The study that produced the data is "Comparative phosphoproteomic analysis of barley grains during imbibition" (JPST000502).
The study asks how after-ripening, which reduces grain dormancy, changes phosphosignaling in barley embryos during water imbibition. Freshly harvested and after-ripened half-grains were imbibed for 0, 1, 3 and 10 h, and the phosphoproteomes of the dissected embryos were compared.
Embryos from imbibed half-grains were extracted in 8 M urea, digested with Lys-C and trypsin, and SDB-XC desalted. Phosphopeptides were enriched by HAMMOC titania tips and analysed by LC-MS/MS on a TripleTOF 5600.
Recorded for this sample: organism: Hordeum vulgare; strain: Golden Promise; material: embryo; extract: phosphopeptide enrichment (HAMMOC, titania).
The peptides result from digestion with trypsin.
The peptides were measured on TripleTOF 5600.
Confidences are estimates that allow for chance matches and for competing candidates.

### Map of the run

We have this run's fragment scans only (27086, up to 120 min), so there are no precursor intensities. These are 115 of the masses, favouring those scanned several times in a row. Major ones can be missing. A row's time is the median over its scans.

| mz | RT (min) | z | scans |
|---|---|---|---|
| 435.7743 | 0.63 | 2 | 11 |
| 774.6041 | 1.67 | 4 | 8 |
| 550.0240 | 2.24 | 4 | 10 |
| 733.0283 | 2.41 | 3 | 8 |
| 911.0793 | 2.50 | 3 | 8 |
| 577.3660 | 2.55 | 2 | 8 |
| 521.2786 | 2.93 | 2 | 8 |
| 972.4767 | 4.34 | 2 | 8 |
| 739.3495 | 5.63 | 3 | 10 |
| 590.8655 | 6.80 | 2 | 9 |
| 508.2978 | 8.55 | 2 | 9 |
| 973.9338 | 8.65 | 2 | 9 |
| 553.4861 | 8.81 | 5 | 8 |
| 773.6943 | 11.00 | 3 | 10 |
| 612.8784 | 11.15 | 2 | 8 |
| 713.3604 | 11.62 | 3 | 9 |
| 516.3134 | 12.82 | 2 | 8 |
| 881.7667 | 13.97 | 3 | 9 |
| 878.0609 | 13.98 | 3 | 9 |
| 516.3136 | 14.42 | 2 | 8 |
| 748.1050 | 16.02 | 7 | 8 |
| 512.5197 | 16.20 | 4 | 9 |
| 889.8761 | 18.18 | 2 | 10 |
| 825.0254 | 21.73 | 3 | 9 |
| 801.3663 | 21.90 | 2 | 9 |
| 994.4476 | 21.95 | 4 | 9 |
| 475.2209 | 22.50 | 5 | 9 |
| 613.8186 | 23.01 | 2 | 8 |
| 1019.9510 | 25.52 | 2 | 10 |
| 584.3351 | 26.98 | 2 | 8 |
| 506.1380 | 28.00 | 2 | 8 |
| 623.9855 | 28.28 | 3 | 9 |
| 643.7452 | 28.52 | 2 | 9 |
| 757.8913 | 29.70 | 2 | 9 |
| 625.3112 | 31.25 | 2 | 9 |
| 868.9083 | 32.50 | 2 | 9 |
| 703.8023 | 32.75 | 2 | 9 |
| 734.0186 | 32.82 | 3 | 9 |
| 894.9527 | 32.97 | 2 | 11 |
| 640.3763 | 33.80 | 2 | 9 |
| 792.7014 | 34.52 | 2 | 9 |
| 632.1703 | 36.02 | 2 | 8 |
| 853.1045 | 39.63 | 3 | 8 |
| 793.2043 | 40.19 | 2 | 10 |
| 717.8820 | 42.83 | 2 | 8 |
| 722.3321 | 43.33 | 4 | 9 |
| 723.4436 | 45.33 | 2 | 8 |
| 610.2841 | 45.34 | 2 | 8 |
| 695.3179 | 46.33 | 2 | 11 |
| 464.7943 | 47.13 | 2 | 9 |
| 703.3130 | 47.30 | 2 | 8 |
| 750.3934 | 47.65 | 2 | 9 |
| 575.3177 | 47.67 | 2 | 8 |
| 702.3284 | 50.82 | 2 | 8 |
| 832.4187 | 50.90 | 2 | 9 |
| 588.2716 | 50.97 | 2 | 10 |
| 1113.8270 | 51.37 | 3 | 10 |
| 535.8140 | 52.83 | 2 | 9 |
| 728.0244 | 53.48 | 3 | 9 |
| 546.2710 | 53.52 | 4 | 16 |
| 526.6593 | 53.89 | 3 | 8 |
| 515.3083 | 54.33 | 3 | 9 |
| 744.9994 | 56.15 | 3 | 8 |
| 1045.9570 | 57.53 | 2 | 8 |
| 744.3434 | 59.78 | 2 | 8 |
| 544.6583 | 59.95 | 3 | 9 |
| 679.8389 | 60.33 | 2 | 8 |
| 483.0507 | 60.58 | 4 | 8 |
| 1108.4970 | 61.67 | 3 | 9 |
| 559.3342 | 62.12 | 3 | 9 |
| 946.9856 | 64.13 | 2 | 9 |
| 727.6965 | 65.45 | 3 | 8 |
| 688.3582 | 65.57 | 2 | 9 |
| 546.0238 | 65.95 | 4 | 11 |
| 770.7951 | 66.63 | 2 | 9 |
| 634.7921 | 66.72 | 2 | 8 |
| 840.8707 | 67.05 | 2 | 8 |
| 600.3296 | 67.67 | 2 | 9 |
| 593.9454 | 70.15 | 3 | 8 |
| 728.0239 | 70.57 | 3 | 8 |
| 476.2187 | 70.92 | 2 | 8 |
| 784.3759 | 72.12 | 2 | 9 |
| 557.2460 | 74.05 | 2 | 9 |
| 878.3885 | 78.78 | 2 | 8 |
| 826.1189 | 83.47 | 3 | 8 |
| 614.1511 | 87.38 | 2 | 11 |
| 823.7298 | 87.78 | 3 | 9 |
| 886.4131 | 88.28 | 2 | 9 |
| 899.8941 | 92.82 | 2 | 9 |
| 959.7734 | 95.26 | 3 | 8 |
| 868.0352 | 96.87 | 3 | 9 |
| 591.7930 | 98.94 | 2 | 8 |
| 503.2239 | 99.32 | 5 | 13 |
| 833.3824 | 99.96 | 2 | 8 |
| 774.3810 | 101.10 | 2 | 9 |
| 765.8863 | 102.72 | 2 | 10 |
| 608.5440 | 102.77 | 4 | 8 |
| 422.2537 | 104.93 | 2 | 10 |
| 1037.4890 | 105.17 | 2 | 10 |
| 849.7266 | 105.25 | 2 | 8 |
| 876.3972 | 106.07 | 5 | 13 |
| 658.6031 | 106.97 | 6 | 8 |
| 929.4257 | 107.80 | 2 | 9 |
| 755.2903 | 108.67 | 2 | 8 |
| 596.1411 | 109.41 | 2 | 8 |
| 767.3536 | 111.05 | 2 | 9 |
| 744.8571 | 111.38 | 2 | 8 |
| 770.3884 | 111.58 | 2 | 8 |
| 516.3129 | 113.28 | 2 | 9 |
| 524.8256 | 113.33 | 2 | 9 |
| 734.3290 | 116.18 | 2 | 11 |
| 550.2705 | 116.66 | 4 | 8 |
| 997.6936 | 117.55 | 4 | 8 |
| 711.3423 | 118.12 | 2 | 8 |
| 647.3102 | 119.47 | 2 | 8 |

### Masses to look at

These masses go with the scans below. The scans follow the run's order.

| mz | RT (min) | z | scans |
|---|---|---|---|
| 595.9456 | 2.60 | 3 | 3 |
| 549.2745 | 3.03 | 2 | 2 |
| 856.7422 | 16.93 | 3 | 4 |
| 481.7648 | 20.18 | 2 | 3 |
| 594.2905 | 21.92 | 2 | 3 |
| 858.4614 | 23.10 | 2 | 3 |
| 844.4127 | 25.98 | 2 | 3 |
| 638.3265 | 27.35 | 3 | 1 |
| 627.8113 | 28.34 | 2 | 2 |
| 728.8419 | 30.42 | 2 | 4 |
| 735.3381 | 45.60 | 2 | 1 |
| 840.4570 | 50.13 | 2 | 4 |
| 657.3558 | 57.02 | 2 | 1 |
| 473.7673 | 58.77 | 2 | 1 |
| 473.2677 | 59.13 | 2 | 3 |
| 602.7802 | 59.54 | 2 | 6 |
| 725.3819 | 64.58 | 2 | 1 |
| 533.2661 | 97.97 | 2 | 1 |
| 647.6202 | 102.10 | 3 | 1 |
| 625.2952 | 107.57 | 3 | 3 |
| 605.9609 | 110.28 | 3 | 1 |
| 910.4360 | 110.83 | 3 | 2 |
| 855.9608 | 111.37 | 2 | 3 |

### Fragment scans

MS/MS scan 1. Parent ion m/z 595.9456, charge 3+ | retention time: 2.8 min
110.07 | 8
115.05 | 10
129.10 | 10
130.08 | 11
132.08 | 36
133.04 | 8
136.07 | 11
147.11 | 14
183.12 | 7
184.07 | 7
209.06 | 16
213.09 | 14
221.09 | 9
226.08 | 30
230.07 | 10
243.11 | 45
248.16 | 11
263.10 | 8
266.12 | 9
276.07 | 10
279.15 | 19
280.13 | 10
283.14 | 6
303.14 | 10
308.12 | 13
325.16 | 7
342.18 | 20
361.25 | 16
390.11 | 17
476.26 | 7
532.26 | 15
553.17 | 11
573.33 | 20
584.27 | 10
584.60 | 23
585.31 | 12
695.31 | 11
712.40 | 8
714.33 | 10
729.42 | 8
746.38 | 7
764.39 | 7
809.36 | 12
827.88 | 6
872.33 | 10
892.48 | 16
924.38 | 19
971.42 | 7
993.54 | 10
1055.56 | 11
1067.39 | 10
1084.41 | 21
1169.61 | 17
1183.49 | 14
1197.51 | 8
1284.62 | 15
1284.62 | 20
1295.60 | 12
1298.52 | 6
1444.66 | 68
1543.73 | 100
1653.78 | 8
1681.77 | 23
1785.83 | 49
Interpretation: NQVC(+57.02)DNYYRPDLTK, 99%
Assigned peaks:
y12: 1543.73
y11: 1444.66
parent: 1785.83
b2: 243.11
b2-17: 226.08
y10: 1284.62
y5: 573.33
b3: 342.18
int(C(+57.02)DN): 390.11
y9: 1169.61
y3: 361.25
y7: 892.48
int(YRPD): 532.26
int(PD): 213.09
y1: 147.11
y9^2+: 585.31
immonium Y: 136.07
y8: 1055.56
y1-17: 130.08
int(C(+57.02)DNY): 553.17
y2: 248.16
y1-18: 129.10
int(C(+57.02)D): 276.07
y11-17^2+: 714.33
y6: 729.42
y6-17: 712.40
y13-18: 1653.78
immonium C(cam): 133.04
y13-17^2+: 827.88

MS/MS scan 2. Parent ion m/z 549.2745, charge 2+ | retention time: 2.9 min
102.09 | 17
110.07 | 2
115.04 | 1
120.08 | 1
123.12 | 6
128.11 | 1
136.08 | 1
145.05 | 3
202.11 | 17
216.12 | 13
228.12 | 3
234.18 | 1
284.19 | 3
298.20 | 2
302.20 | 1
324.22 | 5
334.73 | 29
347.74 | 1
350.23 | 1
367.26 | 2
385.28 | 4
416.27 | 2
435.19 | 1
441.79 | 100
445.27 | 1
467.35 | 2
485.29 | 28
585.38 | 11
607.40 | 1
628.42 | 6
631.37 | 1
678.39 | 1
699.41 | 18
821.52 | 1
Interpretation: unknown

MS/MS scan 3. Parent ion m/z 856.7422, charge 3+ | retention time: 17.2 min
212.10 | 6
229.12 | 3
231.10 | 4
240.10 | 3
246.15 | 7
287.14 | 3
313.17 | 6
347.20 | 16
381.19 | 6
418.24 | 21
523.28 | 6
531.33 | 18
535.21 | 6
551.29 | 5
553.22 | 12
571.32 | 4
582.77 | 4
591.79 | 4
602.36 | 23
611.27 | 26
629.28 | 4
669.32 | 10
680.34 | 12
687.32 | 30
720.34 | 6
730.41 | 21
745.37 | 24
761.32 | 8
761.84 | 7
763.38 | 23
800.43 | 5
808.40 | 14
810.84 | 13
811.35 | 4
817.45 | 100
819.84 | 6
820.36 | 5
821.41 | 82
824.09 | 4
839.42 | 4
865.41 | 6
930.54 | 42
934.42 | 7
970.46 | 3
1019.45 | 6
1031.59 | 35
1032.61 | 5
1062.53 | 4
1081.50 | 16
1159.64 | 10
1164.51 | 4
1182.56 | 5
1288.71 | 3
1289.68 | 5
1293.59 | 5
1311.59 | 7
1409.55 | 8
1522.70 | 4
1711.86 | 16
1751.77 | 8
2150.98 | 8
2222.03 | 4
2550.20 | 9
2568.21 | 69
Interpretation: VSGHGLEGAGS(+79.97)FTEQTISQALATAR, 90% or VSGHGLEGAGSFT(+79.97)EQTISQALATAR, 10%
Assigned peaks (first sequence):
y8: 817.45
parent: 2568.21
y9: 930.54
y10: 1031.59
y6: 602.36
y7: 730.41
y4: 418.24
y5: 531.33
y3: 347.20
b12-98: 1081.50
b9: 808.40
b16-18^2+: 810.84
b7: 680.34
y11: 1159.64
b21: 2150.98
b17: 1751.77
b14: 1409.55
b11-98: 934.42
b14-98: 1311.59
b16^2+: 819.84
b4: 381.19
b15-98^2+: 720.34
b10: 865.41
b20^2+: 1019.45
y8-17: 800.43
b6: 551.29
b13-98: 1182.56
int(TE): 231.10
parent-98^3+: 824.09
b22-98^2+: 1062.53
b22: 2222.03
b13-98^2+: 591.79
y11-18^2+: 571.32
y12: 1288.71
b20-98^2+: 970.46

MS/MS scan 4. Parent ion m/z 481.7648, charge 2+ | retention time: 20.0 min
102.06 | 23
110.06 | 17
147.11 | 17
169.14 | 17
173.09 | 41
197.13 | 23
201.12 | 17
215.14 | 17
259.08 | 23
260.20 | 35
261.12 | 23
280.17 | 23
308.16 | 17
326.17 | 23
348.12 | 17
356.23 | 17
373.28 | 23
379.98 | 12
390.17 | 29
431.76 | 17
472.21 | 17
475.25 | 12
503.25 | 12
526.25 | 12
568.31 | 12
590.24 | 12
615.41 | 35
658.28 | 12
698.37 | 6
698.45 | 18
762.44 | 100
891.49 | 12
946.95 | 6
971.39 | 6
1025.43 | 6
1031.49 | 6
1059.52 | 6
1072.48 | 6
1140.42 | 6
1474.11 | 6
Interpretation: AEM(+15.99)LEILK, 99%
Assigned peaks:
y6: 762.44
a2: 173.09
y5: 615.41
y2: 260.20
int(EM(+15.99)L): 390.17
y3: 373.28
y1: 147.11
b3: 348.12
int(M(+15.99)LEI): 503.25
b5-64: 526.25
b5: 590.24
y7: 891.49

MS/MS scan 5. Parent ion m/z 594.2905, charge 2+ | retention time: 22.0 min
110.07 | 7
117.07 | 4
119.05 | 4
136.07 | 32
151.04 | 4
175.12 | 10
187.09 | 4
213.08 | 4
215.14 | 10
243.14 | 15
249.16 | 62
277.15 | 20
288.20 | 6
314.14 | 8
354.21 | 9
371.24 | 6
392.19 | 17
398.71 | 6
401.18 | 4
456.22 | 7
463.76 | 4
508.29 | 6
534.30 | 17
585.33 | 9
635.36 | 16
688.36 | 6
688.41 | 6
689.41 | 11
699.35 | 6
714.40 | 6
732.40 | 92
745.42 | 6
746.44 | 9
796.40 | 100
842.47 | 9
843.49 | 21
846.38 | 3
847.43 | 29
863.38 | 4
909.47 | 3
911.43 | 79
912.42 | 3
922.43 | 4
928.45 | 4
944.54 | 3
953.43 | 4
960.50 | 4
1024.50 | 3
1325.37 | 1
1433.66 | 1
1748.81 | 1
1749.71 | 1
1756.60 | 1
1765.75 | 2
Interpretation: YIDPTYM(+15.99)IR, 99%
Assigned peaks:
y6: 796.40
y6-64: 732.40
y7: 911.43
a2: 249.16
immonium Y: 136.07
y7-64: 847.43
b2: 277.15
b3: 392.19
y1: 175.12
y7^2+: 456.22
y5: 699.35
y2: 288.20
y3-64: 371.24
y8: 1024.50

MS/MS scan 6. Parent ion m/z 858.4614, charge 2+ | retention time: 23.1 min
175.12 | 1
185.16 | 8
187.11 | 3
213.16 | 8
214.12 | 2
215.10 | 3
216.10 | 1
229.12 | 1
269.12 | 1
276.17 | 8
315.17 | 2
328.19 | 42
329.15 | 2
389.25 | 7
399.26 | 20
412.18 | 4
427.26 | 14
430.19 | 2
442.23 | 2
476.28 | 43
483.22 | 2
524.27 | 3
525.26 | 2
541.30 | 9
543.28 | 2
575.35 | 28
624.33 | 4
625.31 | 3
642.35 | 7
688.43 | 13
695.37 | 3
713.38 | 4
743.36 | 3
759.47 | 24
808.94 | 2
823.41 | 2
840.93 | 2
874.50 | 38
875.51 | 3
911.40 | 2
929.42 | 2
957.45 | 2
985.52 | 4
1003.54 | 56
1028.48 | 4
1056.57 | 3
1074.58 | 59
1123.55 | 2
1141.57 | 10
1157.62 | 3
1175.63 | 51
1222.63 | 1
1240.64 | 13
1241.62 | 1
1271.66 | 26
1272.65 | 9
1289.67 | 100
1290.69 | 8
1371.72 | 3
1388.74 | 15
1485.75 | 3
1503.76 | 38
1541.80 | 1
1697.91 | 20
Interpretation: DVLVSQAKVPDKC(+57.02)TR, 65% or DVLVSAQKVPDKC(+57.02)TR, 10% or anything else, 25%
Assigned peaks (first sequence):
y11: 1289.67
y9: 1074.58
y8: 1003.54
b3: 328.19
y11-18: 1271.66
y12: 1388.74
b4: 427.26
y11-17: 1272.65
y2: 276.17
b6: 642.35
b7: 713.38
b6-18: 624.33
y8-18: 985.52
b7-18: 695.37
b6-17: 625.31
a2: 187.11
b2: 215.10
y9-18: 1056.57
y12-17: 1371.72
int(VSQ): 315.17
y1: 175.12
b14: 1541.80
int(SQ): 216.10

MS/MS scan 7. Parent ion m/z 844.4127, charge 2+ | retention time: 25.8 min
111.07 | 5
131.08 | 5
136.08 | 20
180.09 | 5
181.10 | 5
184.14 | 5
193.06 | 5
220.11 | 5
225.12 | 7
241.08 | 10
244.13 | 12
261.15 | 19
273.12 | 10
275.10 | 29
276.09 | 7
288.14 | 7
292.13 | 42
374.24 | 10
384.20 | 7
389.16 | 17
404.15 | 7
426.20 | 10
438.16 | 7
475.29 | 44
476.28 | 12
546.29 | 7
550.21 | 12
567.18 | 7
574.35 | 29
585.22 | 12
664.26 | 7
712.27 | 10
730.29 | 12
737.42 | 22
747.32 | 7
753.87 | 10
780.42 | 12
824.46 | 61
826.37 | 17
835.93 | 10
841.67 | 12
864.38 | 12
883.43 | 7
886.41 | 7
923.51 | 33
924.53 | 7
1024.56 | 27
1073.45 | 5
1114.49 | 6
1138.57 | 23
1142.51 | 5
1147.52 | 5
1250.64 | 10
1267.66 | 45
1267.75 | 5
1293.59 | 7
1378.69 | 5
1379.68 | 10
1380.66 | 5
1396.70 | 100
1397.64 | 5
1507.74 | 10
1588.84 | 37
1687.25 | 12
Interpretation: YQEENTVSYVTLNK, 99%
Assigned peaks:
y12: 1396.70
y7: 824.46
y11: 1267.66
y4: 475.29
b2: 292.13
y8: 923.51
b2-17: 275.10
y5: 574.35
y9: 1024.56
y6: 737.42
immonium Y: 136.08
y2: 261.15
y2-17: 244.13
b4: 550.21
b7: 864.38
y11-17: 1250.64
y12-17: 1379.68
y3: 374.24
y13-18^2+: 753.87
y13-17: 1507.74
b3-17: 404.15
b5: 664.26
b9: 1114.49
y12-18: 1378.69

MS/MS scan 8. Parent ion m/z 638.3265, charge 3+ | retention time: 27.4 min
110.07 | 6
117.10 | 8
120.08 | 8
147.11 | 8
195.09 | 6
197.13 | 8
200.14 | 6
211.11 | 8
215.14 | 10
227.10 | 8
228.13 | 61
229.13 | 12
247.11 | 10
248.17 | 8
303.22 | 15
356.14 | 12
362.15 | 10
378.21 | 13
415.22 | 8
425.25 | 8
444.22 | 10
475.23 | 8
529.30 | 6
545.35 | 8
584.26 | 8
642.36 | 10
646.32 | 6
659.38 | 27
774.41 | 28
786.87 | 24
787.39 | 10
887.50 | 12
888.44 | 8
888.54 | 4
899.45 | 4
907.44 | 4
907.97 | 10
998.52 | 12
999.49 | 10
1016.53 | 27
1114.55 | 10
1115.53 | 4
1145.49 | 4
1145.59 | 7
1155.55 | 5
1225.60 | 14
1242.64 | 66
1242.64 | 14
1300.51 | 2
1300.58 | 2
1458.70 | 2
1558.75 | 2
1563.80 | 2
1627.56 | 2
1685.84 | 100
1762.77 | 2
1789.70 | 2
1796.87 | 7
Interpretation: VQLDSQPEEIDNLERK, 99%
Assigned peaks:
y14: 1685.84
y10: 1242.64
b2: 228.13
y6: 774.41
y8: 1016.53
y5: 659.38
y13^2+: 786.87
y10-17: 1225.60
int(PEE): 356.14
y7: 887.50
y8-18: 998.52
y5-17: 642.36
y1: 147.11
b2-17: 211.11
int(PE): 227.10
y3-17: 415.22
y4: 545.35
int(PEEID): 584.26
y9: 1145.59
y15-17: 1796.87
a2: 200.14
y15^2+: 907.44

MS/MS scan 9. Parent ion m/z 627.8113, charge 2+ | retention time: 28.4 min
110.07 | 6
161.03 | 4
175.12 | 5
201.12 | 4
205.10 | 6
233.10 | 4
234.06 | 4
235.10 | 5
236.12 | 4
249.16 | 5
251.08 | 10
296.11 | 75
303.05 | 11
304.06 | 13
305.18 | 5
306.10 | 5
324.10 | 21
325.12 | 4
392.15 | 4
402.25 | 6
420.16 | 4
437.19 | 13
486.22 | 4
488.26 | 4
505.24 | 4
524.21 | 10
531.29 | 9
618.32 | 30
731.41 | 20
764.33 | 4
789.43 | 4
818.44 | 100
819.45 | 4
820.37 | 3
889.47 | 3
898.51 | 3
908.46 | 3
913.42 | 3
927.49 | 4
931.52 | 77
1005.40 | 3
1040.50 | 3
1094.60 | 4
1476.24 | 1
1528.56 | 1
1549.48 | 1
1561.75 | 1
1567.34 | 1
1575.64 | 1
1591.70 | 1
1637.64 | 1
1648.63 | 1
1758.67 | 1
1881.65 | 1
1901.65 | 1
Interpretation: C(+57.02)YISLSEQVR, 99%
Assigned peaks:
y7: 818.44
y8: 931.52
a2: 296.11
y5: 618.32
b2: 324.10
y6: 731.41
b3: 437.19
b4: 524.21
y4: 531.29
y3: 402.25
y1: 175.12
y9: 1094.60
int(IS): 201.12

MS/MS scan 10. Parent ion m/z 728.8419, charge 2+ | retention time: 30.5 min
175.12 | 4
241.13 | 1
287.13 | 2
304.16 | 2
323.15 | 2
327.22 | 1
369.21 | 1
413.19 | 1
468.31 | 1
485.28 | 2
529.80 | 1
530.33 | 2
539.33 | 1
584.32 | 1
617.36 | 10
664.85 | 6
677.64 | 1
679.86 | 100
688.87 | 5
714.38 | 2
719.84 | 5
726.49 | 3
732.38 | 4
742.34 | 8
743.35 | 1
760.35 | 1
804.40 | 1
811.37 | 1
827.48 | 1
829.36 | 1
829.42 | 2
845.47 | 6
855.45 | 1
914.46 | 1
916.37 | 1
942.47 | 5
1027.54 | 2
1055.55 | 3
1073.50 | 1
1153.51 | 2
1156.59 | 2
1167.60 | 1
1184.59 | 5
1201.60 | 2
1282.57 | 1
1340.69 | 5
Interpretation: SSGS(+79.97)GRLDSLIER, 45% or S(+79.97)SGSGRLDSLIER, 30% or SS(+79.97)GSGRLDSLIER, 20%
Assigned peaks (first sequence):
parent-98^2+: 679.86
y5: 617.36
b8-98: 742.34
y7: 845.47
b10-98: 942.47
b12-98: 1184.59
parent-18^2+: 719.84
y6: 732.38
y1: 175.12
b11-98: 1055.55
y2-17: 287.13
y6-18: 714.38
y4: 530.33
b11: 1153.51
y2: 304.16
y9^2+: 529.80
y7-18: 827.48
b12: 1282.57

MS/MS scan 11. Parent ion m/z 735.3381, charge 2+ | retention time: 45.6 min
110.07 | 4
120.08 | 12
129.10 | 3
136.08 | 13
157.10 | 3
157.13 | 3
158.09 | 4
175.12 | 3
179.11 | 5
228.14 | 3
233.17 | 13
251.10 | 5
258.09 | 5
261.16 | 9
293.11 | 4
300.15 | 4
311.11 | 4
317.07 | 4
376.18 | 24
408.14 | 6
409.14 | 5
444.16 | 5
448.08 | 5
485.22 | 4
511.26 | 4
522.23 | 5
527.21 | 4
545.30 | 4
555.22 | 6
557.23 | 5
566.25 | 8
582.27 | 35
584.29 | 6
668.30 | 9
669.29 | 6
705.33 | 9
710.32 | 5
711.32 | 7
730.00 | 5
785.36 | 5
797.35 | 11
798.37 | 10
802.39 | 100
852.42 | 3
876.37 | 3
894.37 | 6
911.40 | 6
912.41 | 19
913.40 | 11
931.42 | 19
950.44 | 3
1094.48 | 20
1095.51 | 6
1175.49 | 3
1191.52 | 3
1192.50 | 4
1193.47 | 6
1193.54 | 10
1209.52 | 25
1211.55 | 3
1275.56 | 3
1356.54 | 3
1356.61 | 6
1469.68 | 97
Interpretation: IFDYEPC(+57.02)GEIAR, 99%
Assigned peaks:
y7: 802.39
y10: 1209.52
b3: 376.18
y9: 1094.48
y8: 931.42
immonium Y: 136.08
a2: 233.17
y8-18: 913.40
b2: 261.16
y6: 705.33
b5: 668.30
int(DYE): 408.14
y11: 1356.61
int(PC(+57.02)GEI): 557.23
y7-17: 785.36
y10-17: 1192.50
y5: 545.30
y1-17: 158.09
int(GEI): 300.15
y10-18: 1191.52

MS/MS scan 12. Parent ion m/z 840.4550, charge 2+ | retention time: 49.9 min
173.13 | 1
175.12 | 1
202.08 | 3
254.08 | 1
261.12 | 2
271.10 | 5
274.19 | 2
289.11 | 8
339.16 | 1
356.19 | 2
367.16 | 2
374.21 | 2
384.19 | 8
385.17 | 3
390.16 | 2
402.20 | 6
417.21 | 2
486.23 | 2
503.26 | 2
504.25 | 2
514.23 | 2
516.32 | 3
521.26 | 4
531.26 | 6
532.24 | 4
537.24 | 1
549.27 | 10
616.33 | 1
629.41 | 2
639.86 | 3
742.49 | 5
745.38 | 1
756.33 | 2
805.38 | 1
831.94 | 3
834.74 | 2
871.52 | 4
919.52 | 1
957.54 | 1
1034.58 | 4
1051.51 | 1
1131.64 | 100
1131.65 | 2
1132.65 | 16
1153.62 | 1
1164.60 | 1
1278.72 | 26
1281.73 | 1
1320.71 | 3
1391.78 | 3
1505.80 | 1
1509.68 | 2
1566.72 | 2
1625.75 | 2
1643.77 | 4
Interpretation: SNSLFPYELIEIVR, 75% or SNSLFPYELLEIVR, 25%
Assigned peaks (first sequence):
y9: 1131.64
y10: 1278.72
y9 isotope: 1132.65
b5: 549.27
b4-18: 384.19
b3: 289.11
b5-18: 531.26
b4: 402.20
b3-18: 271.10
y6: 742.49
b5-17: 532.24
y8: 1034.58
y7: 871.52
b2: 202.08
y10^2+: 639.86
y4: 516.32
b4-17: 385.17
y11: 1391.78
parent-17^2+: 831.94
a3: 261.12
y2: 274.19
b10: 1164.60
y1: 175.12
int(FPYE): 537.24
int(PYELIE): 745.38
b9: 1051.51
b13: 1505.80

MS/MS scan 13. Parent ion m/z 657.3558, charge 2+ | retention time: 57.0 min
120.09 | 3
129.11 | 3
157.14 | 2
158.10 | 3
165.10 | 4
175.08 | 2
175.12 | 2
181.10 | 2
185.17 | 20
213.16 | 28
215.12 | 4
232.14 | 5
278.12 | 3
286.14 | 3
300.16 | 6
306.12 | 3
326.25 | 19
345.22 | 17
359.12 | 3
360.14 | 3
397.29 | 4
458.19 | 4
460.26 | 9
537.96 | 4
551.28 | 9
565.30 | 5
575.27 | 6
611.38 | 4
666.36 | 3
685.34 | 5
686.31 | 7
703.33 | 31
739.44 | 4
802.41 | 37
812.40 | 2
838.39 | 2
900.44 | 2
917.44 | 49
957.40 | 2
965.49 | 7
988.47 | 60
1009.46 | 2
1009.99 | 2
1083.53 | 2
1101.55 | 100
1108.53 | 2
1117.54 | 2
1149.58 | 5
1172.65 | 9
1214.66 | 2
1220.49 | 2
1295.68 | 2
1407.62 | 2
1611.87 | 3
Interpretation: VILADVQDDLGR, 75% or VIIADVQDDLGR, 25%
Assigned peaks (first sequence):
y10: 1101.55
y9: 988.47
y8: 917.44
y7: 802.41
y6: 703.33
b2: 213.16
a2: 185.17
b3: 326.25
y3: 345.22
y4: 460.26
y10^2+: 551.28
y6-17: 686.31
y5: 575.27
y2: 232.14
b6: 611.38
b4: 397.29
b7: 739.44
y2-17: 215.12
int(DVQD): 458.19
int(ADV): 286.14
int(QDD): 359.12
y1: 175.12
y10-18: 1083.53
y11: 1214.66

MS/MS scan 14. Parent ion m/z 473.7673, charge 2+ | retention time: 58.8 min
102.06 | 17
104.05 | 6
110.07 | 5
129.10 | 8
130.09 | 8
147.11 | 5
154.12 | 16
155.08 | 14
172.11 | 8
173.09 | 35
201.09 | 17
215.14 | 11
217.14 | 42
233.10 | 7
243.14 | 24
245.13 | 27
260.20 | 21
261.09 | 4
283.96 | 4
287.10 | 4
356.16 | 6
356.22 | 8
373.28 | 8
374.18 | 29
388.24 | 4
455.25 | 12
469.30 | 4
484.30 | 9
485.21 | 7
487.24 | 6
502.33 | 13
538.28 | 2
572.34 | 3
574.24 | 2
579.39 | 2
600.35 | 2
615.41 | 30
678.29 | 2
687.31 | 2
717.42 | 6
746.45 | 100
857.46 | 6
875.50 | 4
Relative to scan 4, the neutral mass is about 16.00 Da lighter. Shared peaks include scan 4's y1, y2, y3 and y5. Moved by the same mass: scan 4's y6 to 746.45, y7 to 875.50.
Interpretation: AEMLEILK, 99%
Assigned peaks:
y6: 746.45
int(ML-28): 217.14
a2: 173.09
y5: 615.41
int(EML): 374.18
int(ML): 245.13
int(LE): 243.14
y2: 260.20
b2: 201.09
immonium E: 102.06
y4: 502.33
int(LE-28): 215.14
y1-17: 130.09
y3: 373.28
y1-18: 129.10
int(LEI): 356.22
immonium M: 104.05
y1: 147.11
y7: 875.50
int(LEIL): 469.30

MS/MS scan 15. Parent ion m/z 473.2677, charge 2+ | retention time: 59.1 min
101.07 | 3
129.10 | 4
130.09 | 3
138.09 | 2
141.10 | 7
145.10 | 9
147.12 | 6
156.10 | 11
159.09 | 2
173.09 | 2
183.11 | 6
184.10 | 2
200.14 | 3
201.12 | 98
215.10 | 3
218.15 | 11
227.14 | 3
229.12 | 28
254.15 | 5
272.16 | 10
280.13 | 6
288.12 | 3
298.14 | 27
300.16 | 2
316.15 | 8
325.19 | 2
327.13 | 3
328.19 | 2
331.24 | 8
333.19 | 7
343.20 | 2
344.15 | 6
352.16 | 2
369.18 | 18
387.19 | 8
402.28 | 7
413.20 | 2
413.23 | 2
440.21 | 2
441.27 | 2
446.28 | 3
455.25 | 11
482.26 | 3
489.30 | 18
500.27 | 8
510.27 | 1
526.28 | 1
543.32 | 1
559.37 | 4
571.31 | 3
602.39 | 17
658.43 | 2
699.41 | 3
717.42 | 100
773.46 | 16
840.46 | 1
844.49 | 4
Interpretation: DIDLSALAK, 99%
Assigned peaks:
y7: 717.42
a2: 201.12
b2: 229.12
y5: 489.30
y6: 602.39
y2: 218.15
int(LSA): 272.16
int(DLSA): 387.19
a3: 316.15
y3: 331.24
y4: 402.28
y1: 147.12
b3: 344.15
int(LSA-18): 254.15
y1-18: 129.10
y7-18: 699.41
y1-17: 130.09
y2-18: 200.14

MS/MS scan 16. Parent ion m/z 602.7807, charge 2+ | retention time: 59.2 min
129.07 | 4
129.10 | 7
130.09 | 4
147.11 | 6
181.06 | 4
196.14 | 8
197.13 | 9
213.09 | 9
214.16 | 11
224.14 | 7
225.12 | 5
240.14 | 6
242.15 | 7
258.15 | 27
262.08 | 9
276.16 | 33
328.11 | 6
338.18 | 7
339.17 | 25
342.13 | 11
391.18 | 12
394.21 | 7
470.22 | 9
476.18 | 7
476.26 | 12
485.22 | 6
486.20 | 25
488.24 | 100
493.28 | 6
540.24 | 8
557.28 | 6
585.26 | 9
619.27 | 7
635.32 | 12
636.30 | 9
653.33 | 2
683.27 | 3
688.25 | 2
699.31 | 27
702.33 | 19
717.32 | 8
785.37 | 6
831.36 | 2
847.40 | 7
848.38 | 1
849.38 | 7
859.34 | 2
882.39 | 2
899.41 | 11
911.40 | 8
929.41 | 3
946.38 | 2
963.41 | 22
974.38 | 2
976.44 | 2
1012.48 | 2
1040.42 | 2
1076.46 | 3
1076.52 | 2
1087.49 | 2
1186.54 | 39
Interpretation: QLNM(+15.99)VDPDEK, 99%
Assigned peaks:
y4: 488.24
y2: 276.16
b6-18: 699.31
y2-18: 258.15
b4-17: 486.20
b3-17: 339.17
y8: 963.41
y6: 702.33
y3: 391.18
int(PDE): 342.13
a2: 214.16
y8-64: 899.41
int(NM(+15.99)): 262.08
y4-18: 470.22
int(DP): 213.09
b6: 717.32
b8-18: 911.40
b2-18: 224.14
b3-18: 338.18
y1-18: 129.10
b2: 242.15
int(NM(+15.99)VD): 476.18
y7-64: 785.37
y1: 147.11
b4-18: 485.22
b2-17: 225.12
y1-17: 130.09
b8: 929.41
y8-17: 946.38
b6-64: 653.33

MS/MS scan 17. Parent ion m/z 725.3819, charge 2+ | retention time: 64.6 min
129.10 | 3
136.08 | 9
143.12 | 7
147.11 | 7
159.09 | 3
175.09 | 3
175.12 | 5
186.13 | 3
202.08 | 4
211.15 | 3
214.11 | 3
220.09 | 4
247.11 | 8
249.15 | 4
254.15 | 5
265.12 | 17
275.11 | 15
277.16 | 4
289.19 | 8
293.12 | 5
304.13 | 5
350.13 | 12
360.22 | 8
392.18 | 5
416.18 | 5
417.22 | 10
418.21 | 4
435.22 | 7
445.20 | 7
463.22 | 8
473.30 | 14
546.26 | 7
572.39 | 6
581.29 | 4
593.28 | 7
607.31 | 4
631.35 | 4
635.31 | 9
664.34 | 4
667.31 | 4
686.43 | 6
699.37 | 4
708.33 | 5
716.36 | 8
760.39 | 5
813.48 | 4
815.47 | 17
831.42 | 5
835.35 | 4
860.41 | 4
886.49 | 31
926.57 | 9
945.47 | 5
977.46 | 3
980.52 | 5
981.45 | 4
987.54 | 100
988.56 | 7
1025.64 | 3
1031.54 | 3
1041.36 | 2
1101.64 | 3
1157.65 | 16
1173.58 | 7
Interpretation: EYGITAENVIAAAK, 99%
Assigned peaks:
y10: 987.54
y9: 886.49
a2: 265.12
y8: 815.47
y12: 1157.65
b2-18: 275.11
y5: 473.30
b3: 350.13
immonium Y: 136.08
b6: 635.31
y4: 360.22
b4: 463.22
y3: 289.19
y1: 147.11
a4: 435.22
b4-18: 445.20
b5-18: 546.26
y7: 686.43
b2: 293.12
a6: 607.31
y1-18: 129.10
b9: 977.46

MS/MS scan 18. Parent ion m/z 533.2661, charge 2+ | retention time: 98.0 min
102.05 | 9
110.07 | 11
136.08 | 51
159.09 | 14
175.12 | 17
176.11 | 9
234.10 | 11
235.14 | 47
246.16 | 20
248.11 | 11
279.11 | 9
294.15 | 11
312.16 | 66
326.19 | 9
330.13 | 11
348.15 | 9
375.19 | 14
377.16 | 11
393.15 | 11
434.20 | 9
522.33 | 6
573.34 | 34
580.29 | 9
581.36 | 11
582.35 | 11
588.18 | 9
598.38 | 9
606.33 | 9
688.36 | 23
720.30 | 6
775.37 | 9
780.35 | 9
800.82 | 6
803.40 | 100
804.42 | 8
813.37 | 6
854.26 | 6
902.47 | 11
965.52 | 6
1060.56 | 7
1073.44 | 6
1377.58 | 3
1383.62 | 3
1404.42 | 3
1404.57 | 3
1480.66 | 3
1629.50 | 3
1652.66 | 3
Interpretation: YVDDVVEAR, 99%
Assigned peaks:
y7: 803.40
immonium Y: 136.08
a2: 235.14
y5: 573.34
y6: 688.36
y2: 246.16
y1: 175.12
y3: 375.19
y8: 902.47

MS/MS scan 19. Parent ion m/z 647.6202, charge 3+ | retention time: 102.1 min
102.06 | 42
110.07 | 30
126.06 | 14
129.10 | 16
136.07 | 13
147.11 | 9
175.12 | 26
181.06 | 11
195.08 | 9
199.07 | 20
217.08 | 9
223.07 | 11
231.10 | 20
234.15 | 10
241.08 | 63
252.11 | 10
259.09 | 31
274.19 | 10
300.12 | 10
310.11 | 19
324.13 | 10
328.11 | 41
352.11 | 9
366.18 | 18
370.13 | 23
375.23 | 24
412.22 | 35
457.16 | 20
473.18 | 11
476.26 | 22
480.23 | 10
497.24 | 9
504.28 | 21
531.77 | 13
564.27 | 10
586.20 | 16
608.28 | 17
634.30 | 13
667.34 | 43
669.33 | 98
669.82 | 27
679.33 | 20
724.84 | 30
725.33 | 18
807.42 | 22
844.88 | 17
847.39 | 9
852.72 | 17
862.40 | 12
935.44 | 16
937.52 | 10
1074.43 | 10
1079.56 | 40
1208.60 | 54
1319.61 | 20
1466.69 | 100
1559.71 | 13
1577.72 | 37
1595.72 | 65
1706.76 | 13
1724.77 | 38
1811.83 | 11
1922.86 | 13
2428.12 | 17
Interpretation: ESEEEEEQQRYETVR, 99%
Assigned peaks:
y11: 1466.69
y10^2+: 669.33
y12: 1595.72
y9: 1208.60
y5: 667.34
a1: 102.06
b3-18: 328.11
y8: 1079.56
y13: 1724.77
y12-18: 1577.72
y6^2+: 412.22
y11-18^2+: 724.84
y1: 175.12
y3: 375.23
y7^2+: 476.26
y4: 504.28
int(ET): 231.10
b4-18: 457.16
b2-18: 199.07
y10-18: 1319.61
y11-17^2+: 725.33
b5-18: 586.20
immonium Y: 136.07
y8-17^2+: 531.77
y13-18: 1706.76
y14: 1811.83
y2: 274.19
b2: 217.08

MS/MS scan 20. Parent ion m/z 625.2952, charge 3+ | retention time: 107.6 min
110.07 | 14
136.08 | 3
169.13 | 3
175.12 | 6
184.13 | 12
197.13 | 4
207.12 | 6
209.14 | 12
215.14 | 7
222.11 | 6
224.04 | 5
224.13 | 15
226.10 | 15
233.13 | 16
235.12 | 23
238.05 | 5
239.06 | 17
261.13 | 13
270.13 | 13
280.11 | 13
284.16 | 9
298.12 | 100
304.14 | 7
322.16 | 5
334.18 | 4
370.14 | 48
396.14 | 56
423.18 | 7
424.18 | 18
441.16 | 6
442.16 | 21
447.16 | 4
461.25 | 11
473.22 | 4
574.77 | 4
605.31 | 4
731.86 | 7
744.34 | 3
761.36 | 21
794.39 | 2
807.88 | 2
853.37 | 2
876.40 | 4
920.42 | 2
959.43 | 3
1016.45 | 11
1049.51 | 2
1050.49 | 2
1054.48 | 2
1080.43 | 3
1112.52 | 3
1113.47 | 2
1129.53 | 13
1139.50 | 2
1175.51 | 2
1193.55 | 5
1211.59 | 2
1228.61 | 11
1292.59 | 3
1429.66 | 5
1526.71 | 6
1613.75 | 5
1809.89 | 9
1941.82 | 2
Interpretation: M(+15.99)LSPHVLGM(+15.99)DHYNTAR, 99%
Assigned peaks:
y6: 761.36
a2: 233.13
immonium H: 110.07
b2: 261.13
y10-64: 1129.53
y4: 461.25
y9-64: 1016.45
y11-64: 1228.61
b3-64: 284.16
y5-17^2+: 304.14
y1: 175.12
y13: 1526.71
y14: 1613.75
y10: 1193.55
y12: 1429.66
y7: 876.40
y6-17: 744.34
y8-64: 959.43
y11: 1292.59
b10-64: 1049.51
y10-18: 1175.51

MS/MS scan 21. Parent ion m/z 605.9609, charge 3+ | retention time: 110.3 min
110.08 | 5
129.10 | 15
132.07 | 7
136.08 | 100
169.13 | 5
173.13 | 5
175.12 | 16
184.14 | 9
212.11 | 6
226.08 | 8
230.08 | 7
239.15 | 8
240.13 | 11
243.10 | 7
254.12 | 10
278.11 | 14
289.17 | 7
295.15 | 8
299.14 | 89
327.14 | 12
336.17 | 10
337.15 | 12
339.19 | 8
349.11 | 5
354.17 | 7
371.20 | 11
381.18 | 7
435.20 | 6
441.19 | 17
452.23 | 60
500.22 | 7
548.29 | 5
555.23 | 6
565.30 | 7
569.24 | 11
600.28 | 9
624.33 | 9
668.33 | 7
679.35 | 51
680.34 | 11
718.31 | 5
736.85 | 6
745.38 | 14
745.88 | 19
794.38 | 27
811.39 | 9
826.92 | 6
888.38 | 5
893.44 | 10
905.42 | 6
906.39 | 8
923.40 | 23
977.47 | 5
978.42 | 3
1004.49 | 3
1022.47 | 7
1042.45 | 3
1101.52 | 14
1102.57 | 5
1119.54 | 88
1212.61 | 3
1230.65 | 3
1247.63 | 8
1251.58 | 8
Interpretation: YYNQKPVEDNIYNR, 99%
Assigned peaks:
immonium Y: 136.08
a2: 299.14
y9: 1119.54
y3: 452.23
y5: 679.35
b6: 794.38
b3: 441.19
y1: 175.12
y9-18: 1101.52
y12^2+: 745.38
int(YN): 278.11
b2: 327.14
b4: 569.24
b7: 893.44
y10^2+: 624.33
parent-17^3+: 600.28
y7-17: 906.39
y10: 1247.63
b10: 1251.58
y4: 565.30
y2: 289.17
int(PVEDNI): 668.33
y3-17: 435.20
y12-17^2+: 736.85
y13^2+: 826.92
y7-18: 905.42
y4-17: 548.29
b8-18: 1004.49

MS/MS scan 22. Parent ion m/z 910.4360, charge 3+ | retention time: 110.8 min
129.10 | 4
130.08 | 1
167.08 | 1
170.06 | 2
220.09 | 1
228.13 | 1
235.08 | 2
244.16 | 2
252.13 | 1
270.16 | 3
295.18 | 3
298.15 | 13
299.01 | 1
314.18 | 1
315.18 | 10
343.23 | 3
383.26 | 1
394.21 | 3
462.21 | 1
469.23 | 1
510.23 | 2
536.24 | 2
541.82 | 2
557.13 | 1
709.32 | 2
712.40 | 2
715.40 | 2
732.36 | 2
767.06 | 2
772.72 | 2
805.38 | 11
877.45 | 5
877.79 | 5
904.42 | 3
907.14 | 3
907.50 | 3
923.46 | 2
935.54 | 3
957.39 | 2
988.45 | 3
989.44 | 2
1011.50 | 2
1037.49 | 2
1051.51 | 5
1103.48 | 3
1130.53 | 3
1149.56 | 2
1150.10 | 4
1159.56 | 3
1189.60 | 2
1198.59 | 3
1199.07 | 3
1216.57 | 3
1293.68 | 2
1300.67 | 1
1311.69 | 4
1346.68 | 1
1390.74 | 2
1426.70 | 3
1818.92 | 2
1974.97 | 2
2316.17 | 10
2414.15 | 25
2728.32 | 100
Interpretation: WKPGPAASSTGFDDLFAGIGRSS(+79.97)PVK via the M+1 peak, 85% or anything else, 15%
Assigned peaks:
y24: 2414.15
b2-17: 298.15
y24^3+: 805.38
y24-98: 2316.17
b2: 315.18
parent-98^3+: 877.45
y10: 1051.51
y12: 1311.69
y1-18: 129.10
y11: 1198.59
parent-17^3+: 904.42
y24-17^2+: 1199.07
y3: 343.23
int(PGPAA): 394.21
y13: 1426.70
y22^2+: 1130.53
b14^2+: 709.32
y7-98: 712.40
y12-18: 1293.68
y4: 510.23
y8: 923.46
y20-18^2+: 1037.49
y1-17: 130.08
int(GIG): 228.13
int(PGP): 252.13

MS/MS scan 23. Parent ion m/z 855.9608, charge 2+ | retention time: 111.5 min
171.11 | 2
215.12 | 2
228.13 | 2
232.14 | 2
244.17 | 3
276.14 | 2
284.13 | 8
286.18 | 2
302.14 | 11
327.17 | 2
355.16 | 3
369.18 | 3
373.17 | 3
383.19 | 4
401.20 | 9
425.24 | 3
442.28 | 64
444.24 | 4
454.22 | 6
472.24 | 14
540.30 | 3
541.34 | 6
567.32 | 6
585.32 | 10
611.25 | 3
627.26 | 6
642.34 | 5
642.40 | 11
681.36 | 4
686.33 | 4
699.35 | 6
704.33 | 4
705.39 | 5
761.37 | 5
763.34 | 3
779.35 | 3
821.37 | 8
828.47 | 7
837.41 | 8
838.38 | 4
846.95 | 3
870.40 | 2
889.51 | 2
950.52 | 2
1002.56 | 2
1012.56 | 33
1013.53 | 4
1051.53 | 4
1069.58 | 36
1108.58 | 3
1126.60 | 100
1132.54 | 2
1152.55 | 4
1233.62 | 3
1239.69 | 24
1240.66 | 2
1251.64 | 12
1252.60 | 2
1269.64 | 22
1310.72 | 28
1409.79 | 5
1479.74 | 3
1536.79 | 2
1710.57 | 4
Interpretation: DSVVALGGPSWTVPLGR, 99%
Assigned peaks:
y11: 1126.60
y4: 442.28
y10: 1069.58
y9: 1012.56
y13: 1310.72
y12: 1239.69
b13: 1269.64
b5: 472.24
b13-18: 1251.64
b3: 302.14
y6: 642.40
b6: 585.32
b4: 401.20
b3-18: 284.13
y7: 828.47
b8: 699.35
b5-18: 454.22
b6-18: 567.32
y5: 541.34
y14^2+: 705.39
b7: 642.34
y14: 1409.79
b11-18: 1051.53
b4-18: 383.19
b8-18: 681.36
b12-18: 1152.55
parent-18^2+: 846.95
y11-18: 1108.58
b16: 1536.79
y2: 232.14

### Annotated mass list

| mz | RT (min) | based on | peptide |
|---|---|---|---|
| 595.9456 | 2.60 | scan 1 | NQVC(+57.02)DNYYRPDLTK |
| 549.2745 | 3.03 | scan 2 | not assigned |
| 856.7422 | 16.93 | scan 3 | VSGHGLEGAGS(+79.97)FTEQTISQALATAR (site uncertain) |
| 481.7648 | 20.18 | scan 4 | AEM(+15.99)LEILK |
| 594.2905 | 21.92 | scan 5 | YIDPTYM(+15.99)IR |
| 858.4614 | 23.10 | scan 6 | DVLVSQAKVPDKC(+57.02)TR (uncertain) |
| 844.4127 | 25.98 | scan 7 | YQEENTVSYVTLNK |
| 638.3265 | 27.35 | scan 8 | VQLDSQPEEIDNLERK |
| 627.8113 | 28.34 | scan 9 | C(+57.02)YISLSEQVR |
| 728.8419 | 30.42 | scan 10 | SSGS(+79.97)GRLDSLIER (site uncertain) |
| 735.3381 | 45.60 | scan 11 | IFDYEPC(+57.02)GEIAR |
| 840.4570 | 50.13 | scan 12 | SNSLFPYELIEIVR (I or L uncertain) |
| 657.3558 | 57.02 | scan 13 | VILADVQDDLGR (I or L uncertain) |
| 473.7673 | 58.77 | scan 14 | AEMLEILK |
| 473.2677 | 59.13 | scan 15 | DIDLSALAK |
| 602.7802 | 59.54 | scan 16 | QLNM(+15.99)VDPDEK |
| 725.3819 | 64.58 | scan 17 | EYGITAENVIAAAK |
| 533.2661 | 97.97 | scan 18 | YVDDVVEAR |
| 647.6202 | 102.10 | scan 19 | ESEEEEEQQRYETVR |
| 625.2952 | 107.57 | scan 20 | M(+15.99)LSPHVLGM(+15.99)DHYNTAR |
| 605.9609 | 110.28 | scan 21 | YYNQKPVEDNIYNR |
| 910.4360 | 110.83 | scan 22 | WKPGPAASSTGFDDLFAGIGRSS(+79.97)PVK via the M+1 peak |
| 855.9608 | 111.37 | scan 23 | DSVVALGGPSWTVPLGR |